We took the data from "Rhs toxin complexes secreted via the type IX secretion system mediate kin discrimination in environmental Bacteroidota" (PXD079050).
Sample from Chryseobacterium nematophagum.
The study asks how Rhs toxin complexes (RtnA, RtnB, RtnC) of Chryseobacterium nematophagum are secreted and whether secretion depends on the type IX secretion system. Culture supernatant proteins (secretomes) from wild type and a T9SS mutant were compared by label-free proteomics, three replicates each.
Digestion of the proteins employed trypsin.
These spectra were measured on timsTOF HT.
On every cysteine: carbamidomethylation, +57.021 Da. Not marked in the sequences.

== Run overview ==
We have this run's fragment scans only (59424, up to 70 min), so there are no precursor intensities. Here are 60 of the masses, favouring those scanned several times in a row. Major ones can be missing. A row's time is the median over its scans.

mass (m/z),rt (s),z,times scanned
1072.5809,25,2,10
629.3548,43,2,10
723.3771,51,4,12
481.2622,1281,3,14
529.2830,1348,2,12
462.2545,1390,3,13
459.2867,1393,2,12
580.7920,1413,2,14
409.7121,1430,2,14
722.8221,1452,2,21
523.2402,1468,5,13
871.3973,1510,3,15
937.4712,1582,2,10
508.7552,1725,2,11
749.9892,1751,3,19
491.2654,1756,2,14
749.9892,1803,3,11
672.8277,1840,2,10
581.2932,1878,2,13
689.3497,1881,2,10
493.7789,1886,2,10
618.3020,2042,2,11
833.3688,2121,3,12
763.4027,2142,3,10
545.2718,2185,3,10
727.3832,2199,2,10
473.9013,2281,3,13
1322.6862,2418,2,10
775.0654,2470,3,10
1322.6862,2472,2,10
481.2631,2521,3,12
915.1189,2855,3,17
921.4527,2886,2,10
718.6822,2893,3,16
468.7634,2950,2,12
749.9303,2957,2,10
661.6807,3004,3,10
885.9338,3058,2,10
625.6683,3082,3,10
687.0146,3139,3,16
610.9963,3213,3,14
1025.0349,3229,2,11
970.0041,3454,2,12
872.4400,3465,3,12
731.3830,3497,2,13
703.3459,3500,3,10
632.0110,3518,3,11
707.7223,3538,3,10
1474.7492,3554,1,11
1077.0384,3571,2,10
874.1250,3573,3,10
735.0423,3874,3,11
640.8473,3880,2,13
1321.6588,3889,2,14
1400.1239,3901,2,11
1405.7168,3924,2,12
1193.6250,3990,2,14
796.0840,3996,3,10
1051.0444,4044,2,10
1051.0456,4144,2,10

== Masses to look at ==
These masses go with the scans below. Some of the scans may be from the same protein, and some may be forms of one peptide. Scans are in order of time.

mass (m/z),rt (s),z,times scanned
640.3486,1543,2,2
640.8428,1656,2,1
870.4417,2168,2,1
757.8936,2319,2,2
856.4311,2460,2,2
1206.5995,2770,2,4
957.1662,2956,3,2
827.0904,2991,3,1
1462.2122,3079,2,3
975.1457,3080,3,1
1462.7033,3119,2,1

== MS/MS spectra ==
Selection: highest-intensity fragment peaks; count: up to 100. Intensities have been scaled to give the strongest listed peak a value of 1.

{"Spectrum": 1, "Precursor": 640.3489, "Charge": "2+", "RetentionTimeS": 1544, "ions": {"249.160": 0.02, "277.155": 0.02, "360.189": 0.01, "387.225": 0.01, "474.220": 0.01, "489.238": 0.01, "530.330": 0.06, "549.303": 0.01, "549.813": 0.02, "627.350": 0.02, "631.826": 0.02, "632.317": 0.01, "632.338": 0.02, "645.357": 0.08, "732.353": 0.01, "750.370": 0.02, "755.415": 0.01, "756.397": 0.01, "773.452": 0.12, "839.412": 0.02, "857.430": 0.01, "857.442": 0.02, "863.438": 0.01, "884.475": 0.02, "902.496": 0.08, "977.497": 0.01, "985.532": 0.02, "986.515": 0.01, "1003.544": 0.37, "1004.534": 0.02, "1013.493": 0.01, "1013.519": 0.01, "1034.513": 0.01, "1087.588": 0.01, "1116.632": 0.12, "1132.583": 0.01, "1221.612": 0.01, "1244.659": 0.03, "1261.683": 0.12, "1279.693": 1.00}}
Fragment ions:
530.330 y5
645.357 y6 +D
773.452 y7 +K
387.225 y7^2
902.496 y8 +E
1003.544 y9 +T
1116.632 y10 +L
277.155 b2 +YL
750.370 b6
977.497 b8 +LN
1034.513 b9 +G
627.350 y6-18
884.475 y8-18
985.532 y9-18
986.515 y9-17
549.813 y10-18^2
360.189 b3-18
489.238 b4-18
732.353 b6-18
249.160 a2
1279.693 p
474.220 internal TEKD
Hits:
- YLTEKDLNGVK 99%
Source protein: Glutathione peroxidase (D1632_11630, A0A3M7L8D3)

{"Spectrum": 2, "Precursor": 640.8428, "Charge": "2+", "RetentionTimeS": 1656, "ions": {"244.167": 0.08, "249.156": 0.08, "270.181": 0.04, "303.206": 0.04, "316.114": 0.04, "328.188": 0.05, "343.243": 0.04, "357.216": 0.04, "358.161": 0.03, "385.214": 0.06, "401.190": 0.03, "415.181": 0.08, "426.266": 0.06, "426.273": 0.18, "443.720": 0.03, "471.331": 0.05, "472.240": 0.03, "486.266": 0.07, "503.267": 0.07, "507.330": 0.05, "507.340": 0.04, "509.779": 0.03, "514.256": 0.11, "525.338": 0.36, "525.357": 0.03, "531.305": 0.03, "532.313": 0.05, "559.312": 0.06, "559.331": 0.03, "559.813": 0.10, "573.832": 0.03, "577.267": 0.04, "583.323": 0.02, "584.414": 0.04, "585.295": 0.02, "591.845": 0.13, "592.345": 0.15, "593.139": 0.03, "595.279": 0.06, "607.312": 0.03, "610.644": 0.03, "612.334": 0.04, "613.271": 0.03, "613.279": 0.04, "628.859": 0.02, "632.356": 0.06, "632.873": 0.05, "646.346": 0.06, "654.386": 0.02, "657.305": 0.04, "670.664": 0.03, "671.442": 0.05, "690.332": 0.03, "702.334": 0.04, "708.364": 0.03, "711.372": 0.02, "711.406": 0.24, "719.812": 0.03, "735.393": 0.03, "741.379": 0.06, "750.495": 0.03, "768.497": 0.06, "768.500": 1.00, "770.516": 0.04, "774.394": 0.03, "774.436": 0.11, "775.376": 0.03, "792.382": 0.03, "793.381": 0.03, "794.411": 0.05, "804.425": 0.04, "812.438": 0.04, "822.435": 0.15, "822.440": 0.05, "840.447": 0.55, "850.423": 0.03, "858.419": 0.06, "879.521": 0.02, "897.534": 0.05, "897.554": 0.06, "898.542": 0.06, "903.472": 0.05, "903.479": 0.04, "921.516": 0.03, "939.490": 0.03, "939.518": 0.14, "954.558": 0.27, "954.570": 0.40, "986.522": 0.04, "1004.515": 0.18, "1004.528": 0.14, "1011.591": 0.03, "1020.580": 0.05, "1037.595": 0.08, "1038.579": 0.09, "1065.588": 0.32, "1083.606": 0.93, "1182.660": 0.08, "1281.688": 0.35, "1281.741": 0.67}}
Against scan 1, this peptide measures about 0.99 Da heavier. Shifted by that mass: that scan's y5 to 531.305, y6 to 646.346, y7 to 774.436, y8 to 903.479, y9 to 1004.528.
Fragment ions:
303.206 y3 +GVK
531.305 y5 +LN(+0.98)
646.346 y6 +D
774.436 y7 +K
903.479 y8 +E
1004.528 y9 +T
559.312 y10^2 +L
986.522 y9-18
249.156 a2
Hits:
- YLTEKDLN(+0.98)GVK 50%
- something else 50%
Source protein: Glutathione peroxidase (D1632_11630, A0A3M7L8D3), if the peptide is right

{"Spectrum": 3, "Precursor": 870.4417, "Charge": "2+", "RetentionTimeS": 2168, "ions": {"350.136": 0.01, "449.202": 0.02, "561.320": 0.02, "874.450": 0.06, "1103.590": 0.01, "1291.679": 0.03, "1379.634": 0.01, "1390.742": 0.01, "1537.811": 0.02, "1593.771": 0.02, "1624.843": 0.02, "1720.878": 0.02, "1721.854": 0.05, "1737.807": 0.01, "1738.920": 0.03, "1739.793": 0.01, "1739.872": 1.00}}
Fragment ions:
561.320 y5
874.450 y8 +PTD
1103.590 y10 +TK
1291.679 y12 +ST
1390.742 y13 +V
1537.811 y14 +F
1624.843 y15 +S
350.136 b3 +DSF
449.202 b4 +V
1379.634 b13
1593.771 b15 +IT
1739.872 p
Hits:
- DSFVSTTKPTDEAITK 99%
Source protein: Glutathione peroxidase (D1632_11630, A0A3M7L8D3)

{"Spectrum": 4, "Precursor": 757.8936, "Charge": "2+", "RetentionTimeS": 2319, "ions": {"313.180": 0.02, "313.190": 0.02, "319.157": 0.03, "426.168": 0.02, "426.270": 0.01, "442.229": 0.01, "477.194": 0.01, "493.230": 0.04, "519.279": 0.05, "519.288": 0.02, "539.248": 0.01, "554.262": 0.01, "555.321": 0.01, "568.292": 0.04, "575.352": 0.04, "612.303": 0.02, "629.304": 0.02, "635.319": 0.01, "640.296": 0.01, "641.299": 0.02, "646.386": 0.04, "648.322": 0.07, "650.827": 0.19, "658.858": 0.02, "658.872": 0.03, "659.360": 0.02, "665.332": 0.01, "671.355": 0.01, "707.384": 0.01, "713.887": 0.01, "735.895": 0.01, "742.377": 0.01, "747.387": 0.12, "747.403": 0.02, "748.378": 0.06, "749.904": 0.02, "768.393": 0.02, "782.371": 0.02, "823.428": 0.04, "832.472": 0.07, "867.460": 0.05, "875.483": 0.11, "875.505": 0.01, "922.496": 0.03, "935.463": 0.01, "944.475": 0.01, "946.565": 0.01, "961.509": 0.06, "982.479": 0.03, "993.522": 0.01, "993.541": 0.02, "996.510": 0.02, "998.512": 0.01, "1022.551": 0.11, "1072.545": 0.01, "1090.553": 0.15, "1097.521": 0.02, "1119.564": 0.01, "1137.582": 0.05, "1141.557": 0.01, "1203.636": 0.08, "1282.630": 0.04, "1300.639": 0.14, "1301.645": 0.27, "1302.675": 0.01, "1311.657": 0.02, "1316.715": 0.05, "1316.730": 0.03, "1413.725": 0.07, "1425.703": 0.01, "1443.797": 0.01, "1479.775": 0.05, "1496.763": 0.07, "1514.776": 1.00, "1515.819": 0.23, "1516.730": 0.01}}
Fragment ions:
319.157 y3 +DGK
519.279 y5 +SL
648.322 y6 +E
747.387 y7 +V
875.483 y8 +K
1022.551 y9 +F
1137.582 y10 +D
1300.639 y11 +Y
650.827 y11^2
1413.725 y12 +I
493.230 b4
640.296 b5 +F
768.393 b6 +K
867.460 b7 +V
996.510 b8 +E
1311.657 b11 +SLD
1119.564 y10-18
1282.630 y11-18
612.303 a5
1514.776 p
426.168 internal YDF
539.248 internal IYDF
554.262 internal YDFK
Hits:
- TIYDFKVESLDGK 99%
Source protein: Glutathione peroxidase (D1632_11630, A0A3M7L8D3)

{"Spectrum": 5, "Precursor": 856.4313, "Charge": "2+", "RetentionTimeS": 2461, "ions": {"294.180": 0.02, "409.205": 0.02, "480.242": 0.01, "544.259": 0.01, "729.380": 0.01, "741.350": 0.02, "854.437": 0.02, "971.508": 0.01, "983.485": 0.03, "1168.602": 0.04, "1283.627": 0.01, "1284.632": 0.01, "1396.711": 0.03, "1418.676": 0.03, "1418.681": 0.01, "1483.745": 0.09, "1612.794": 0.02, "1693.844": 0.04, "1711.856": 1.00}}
Fragment ions:
294.180 y2 +FK
409.205 y3 +D
480.242 y4 +A
741.350 y6 +NF
854.437 y7 +I
983.485 y8 +E
1168.602 y10 +GK
1283.627 y11 +D
1396.711 y12 +L
1483.745 y13 +S
1612.794 y14 +E
544.259 b5
729.380 b7 +GK
971.508 b9 +EI
1418.681 b13
1711.856 p
1284.632 y11 13C
Hits:
- VESLDGKEINFADFK 99%
Source protein: Glutathione peroxidase (D1632_11630, A0A3M7L8D3)

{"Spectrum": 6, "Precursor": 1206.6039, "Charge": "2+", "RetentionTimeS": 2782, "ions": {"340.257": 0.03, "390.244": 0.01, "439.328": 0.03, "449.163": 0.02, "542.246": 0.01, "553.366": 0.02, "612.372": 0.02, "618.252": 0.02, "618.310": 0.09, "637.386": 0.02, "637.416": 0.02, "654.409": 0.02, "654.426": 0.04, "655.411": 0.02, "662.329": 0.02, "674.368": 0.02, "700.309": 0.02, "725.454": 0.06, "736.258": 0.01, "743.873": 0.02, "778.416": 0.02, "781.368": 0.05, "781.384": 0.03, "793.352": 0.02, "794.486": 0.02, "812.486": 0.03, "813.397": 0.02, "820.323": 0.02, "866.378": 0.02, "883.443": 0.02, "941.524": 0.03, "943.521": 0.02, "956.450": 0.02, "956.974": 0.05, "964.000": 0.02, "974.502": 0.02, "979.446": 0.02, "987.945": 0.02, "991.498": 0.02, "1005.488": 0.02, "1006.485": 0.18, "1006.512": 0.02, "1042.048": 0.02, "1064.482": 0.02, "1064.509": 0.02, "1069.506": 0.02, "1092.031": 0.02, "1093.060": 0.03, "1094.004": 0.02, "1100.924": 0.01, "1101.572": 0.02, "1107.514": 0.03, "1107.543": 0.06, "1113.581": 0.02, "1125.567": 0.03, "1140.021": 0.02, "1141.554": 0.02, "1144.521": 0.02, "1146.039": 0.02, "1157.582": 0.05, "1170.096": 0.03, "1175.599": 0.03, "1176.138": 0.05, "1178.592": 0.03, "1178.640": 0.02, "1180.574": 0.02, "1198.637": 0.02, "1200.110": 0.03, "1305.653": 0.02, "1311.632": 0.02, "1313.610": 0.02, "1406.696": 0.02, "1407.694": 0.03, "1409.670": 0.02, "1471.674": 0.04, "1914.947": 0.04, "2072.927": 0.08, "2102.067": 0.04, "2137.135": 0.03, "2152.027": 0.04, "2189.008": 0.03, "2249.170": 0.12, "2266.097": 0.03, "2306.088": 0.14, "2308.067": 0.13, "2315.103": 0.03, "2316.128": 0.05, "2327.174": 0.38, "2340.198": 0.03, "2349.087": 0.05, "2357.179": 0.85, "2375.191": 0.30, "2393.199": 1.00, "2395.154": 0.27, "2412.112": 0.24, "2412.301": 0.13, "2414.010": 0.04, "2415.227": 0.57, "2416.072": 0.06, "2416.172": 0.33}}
Fragment ions:
618.310 y5
781.368 y6 +Y
1006.485 y8 +PQ
1107.543 y9 +T
1311.632 y11 +GF
1471.674 y12 +C
2072.927 y18
340.257 b3 +ILI
439.328 b4 +V
553.366 b5 +N
654.426 b6 +T
725.454 b7 +A
812.486 b8 +S
941.524 b9 +E
1101.572 b10 +C
1305.653 b12 +GF
1406.696 b13 +T
2266.097 b20
637.386 b6-17
794.486 b8-18
1141.554 b11-17
1407.694 b13 13C
Hits:
- ILIVNTASECGFTPQYNDLEK 90%
Source protein: Glutathione peroxidase (D1632_11630, A0A3M7L8D3)

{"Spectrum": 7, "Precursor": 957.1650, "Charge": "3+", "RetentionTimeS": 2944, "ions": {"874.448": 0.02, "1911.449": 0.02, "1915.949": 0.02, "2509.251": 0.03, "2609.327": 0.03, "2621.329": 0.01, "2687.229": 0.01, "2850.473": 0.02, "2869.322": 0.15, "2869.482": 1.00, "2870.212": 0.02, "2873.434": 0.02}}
Fragment ions:
874.448 y8
2609.327 y24
2509.251 b23
2869.482 p
Hits:
- FLVDEN(+0.98)GKLIDSFVSTTKPTDEAITK 40%
- something else 60%
Source protein: Glutathione peroxidase (D1632_11630, A0A3M7L8D3), if the peptide is right

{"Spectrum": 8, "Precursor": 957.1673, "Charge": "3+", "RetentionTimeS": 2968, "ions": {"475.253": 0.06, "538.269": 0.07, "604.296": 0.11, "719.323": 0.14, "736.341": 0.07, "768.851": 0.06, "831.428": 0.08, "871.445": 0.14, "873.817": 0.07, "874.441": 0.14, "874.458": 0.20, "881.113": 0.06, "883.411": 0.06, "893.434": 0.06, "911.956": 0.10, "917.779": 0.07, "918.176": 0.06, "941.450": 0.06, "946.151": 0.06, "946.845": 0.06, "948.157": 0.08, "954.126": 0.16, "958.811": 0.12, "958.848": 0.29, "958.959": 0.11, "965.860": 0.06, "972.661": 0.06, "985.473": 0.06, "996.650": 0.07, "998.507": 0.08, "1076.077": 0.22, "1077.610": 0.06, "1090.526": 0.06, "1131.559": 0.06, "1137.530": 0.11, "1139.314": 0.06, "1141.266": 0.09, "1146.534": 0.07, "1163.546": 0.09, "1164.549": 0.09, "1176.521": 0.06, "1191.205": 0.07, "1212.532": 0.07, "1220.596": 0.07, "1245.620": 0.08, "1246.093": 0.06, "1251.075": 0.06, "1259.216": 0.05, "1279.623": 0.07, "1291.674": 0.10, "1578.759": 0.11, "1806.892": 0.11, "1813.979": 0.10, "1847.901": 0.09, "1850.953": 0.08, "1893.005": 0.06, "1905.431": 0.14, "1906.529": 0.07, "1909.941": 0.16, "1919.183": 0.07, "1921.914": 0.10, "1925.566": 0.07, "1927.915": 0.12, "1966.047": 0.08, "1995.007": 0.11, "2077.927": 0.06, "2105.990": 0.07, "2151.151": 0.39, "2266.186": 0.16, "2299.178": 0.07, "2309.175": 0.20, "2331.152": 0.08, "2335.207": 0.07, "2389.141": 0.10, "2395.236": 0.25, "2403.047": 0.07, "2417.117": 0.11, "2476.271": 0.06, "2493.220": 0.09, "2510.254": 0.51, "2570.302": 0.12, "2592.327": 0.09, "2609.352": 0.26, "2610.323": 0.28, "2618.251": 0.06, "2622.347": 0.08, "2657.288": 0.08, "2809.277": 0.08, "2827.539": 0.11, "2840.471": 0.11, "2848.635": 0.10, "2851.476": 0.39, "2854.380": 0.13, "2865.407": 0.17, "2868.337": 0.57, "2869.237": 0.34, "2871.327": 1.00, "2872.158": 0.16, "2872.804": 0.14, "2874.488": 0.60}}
Fragment ions:
874.458 y8
1291.674 y12
1966.047 y18
2151.151 y20 +GK
1076.077 y20^2
2266.186 y21 +N(+0.98)
2395.236 y22 +E
2510.254 y23 +D
2609.352 y24 +V
475.253 b4
604.296 b5 +E
719.323 b6 +N(+0.98)
1245.620 b11
998.507 b18^2
2309.175 b21 +PTD
2622.347 b24 +EAI
2493.220 y23-17
2592.327 y24-17
1246.093 b23-18^2
Hits:
- FLVDEN(+0.98)GKLIDSFVSTTKPTDEAITK 80%
- something else 20%
Source protein: Glutathione peroxidase (D1632_11630, A0A3M7L8D3), if the peptide is right

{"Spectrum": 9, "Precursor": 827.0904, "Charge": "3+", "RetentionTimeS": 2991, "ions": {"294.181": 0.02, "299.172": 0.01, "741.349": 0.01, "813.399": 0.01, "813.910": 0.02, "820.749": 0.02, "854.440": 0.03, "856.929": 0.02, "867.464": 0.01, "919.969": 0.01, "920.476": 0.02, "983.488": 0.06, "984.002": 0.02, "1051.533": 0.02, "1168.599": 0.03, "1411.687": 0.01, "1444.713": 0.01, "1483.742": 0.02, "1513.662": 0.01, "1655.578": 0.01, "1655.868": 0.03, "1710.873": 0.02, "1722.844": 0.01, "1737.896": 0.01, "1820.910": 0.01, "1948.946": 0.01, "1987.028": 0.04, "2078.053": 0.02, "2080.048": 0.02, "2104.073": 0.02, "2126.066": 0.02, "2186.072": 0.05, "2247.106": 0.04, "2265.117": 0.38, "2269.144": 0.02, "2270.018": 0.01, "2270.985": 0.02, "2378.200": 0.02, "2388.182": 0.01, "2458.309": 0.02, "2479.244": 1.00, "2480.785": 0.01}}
Compared with scan 5, this peptide measures about 767.40 Da heavier. The peaks in common include that scan's y2, y6, y7, y8, y10 and y13. Shifted by that mass: scan 5's b13 to 2186.072 (b19 here).
Fragment ions:
294.181 y2 +FK
741.349 y6
854.440 y7 +I
983.488 y8 +E
1168.599 y10 +GK
1483.742 y13 +SLD
920.476 y16^2 +KVE
1987.028 y17 +F
1051.533 y18^2 +D
2265.117 y19 +Y
2378.200 y20 +I
867.464 b7
813.399 b14^2
2186.072 b19
2247.106 y19-18
2479.244 p
Hits:
- TIYDFKVESLDGKEINFADFK 99%
Source protein: Glutathione peroxidase (D1632_11630, A0A3M7L8D3)

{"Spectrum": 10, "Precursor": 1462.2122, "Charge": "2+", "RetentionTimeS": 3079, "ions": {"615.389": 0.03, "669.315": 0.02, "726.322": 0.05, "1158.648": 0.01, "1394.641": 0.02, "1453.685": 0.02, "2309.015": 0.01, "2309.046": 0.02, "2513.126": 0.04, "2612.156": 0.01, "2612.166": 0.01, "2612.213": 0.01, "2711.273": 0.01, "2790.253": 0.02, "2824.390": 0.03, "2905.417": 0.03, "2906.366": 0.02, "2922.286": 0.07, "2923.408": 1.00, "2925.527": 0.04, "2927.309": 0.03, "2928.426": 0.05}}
Fragment ions:
669.315 y5
726.322 y6 +G
1394.641 y13
2309.015 y22
2513.126 y24 +GF
2612.166 y25 +V
2711.273 y26 +V
615.389 b6
1158.648 b11
1453.685 p-17^2
2923.408 p
Hits:
- LVVVGFPANNFGGQEPGSNAEIGSFCQK 90%
Source protein: Glutathione peroxidase (D1632_11630, A0A3M7L8D3)

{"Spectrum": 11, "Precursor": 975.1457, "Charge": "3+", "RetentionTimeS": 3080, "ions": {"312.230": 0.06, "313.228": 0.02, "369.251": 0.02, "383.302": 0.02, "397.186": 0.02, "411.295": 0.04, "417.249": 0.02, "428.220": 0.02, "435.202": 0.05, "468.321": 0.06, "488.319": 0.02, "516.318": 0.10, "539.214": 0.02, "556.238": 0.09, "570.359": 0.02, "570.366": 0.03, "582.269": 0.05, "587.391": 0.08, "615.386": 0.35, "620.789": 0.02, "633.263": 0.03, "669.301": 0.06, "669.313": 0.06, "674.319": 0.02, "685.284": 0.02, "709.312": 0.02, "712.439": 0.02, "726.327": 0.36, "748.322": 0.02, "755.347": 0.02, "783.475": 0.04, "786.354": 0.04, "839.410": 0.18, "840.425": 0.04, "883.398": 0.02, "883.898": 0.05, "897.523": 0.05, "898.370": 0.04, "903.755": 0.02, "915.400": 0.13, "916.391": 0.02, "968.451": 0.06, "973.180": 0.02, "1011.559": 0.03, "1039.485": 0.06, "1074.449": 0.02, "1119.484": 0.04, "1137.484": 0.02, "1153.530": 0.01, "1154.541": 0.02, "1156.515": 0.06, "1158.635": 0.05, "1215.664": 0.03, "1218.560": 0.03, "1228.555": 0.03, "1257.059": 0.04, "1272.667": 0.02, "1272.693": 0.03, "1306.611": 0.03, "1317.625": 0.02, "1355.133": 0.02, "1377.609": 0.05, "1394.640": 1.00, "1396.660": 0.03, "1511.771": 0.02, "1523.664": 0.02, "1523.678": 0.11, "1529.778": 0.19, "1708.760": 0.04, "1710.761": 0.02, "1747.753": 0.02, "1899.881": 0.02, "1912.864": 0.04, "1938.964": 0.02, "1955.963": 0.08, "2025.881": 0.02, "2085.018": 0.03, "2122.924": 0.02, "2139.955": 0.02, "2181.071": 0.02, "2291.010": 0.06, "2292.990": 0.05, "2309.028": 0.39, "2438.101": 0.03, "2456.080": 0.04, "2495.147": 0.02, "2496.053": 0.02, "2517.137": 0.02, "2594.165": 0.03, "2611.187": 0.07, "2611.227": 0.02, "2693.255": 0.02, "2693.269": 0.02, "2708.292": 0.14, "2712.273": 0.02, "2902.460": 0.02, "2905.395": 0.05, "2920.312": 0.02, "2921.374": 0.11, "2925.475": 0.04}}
The same neutral mass as scan 10, in a different charge state and at about the same time. Recurring here: that scan's b6, b11, y5, y6, y13 and y22.
Fragment ions:
435.202 y3 +CQK
582.269 y4 +F
669.301 y5 +S
726.327 y6 +G
839.410 y7 +I
968.451 y8 +E
1039.485 y9 +A
1153.530 y10 +N
620.789 y11^2 +S
1394.640 y13 +PG
1523.678 y14 +E
1708.760 y16 +GQ
883.398 y17^2 +G
1912.864 y18 +F
2309.028 y22
2456.080 y23 +F
1228.555 y23^2
1257.059 y24^2 +G
1306.611 y25^2 +V
312.230 b3 +LVV
411.295 b4 +V
468.321 b5 +G
615.386 b6 +F
712.439 b7 +P
783.475 b8 +A
897.523 b9 +N
1011.559 b10 +N
1158.635 b11 +F
1215.664 b12 +G
1272.667 b13 +G
1529.778 b15 +QE
1955.963 b20
2085.018 b21 +E
1377.609 y13-17
1747.753 y17-18
2122.924 y20-18
2291.010 y22-18
2438.101 y23-18
2495.147 y24-18
2496.053 y24-17
2594.165 y25-18
2693.255 y26-18
1396.660 y27-18^2
1511.771 b15-18
1938.964 b20-17
2181.071 b22-17
383.302 a4
587.391 a6
397.186 internal PANN
556.238 internal PGSNAE
1154.541 y10 13C
Hits:
- LVVVGFPANNFGGQEPGSNAEIGSFCQK 99%
Source protein: Glutathione peroxidase (D1632_11630, A0A3M7L8D3)

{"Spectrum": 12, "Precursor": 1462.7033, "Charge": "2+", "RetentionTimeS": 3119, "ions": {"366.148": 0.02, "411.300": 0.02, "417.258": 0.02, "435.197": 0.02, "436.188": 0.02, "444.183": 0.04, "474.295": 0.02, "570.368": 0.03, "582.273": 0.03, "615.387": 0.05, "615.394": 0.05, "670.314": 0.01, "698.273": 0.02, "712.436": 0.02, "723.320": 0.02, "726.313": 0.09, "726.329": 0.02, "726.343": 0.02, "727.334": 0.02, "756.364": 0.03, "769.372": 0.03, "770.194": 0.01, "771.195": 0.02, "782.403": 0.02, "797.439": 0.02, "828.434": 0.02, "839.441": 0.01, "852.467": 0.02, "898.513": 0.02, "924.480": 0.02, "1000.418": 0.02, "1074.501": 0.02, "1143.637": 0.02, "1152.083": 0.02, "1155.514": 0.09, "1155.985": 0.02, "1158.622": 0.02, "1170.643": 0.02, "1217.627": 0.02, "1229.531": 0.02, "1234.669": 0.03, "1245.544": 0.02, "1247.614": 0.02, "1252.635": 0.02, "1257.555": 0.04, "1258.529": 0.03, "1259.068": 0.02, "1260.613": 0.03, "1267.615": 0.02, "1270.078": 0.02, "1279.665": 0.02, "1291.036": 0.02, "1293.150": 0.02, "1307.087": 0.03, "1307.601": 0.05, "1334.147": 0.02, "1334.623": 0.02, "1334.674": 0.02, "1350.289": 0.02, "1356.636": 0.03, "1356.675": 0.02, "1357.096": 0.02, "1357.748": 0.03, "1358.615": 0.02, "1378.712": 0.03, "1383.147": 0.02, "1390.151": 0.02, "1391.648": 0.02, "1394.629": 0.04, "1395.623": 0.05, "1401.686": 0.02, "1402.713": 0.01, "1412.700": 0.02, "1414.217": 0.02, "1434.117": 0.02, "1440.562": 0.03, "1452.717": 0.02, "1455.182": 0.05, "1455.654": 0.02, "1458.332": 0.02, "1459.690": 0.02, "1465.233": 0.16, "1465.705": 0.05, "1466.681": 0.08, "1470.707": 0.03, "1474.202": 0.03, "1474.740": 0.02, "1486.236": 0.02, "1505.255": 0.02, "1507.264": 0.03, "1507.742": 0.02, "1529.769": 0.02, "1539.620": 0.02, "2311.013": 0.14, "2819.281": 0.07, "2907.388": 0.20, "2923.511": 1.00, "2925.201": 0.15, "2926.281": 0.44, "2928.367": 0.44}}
Fragment ions: no ion series assigned
Hits: not identified

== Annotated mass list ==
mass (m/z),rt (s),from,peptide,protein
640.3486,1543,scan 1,YLTEKDLNGVK,Glutathione peroxidase (A0A3M7L8D3)
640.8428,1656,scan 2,YLTEKDLN(+0.98)GVK (uncertain),"Glutathione peroxidase (A0A3M7L8D3), if the peptide is right"
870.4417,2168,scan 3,DSFVSTTKPTDEAITK,Glutathione peroxidase (A0A3M7L8D3)
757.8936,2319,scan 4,TIYDFKVESLDGK,Glutathione peroxidase (A0A3M7L8D3)
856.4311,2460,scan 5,VESLDGKEINFADFK,Glutathione peroxidase (A0A3M7L8D3)
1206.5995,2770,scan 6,ILIVNTASECGFTPQYNDLEK,Glutathione peroxidase (A0A3M7L8D3)
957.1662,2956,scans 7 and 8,FLVDEN(+0.98)GKLIDSFVSTTKPTDEAITK (uncertain),"Glutathione peroxidase (A0A3M7L8D3), if the peptide is right"
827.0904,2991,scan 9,TIYDFKVESLDGKEINFADFK,Glutathione peroxidase (A0A3M7L8D3)
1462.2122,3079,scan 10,LVVVGFPANNFGGQEPGSNAEIGSFCQK,Glutathione peroxidase (A0A3M7L8D3)
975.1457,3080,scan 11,LVVVGFPANNFGGQEPGSNAEIGSFCQK,Glutathione peroxidase (A0A3M7L8D3)
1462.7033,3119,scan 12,unknown,-

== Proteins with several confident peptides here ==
- Scans 1, 3, 4, 5, 6, 9, 10 and 11: 7 peptides of Glutathione peroxidase (D1632_11630, A0A3M7L8D3). These scans cover residues 37-57, 61-81, 90-117, 142-152 and 173-188 of its 191 residues. Scans 2, 7 and 8 may belong here too.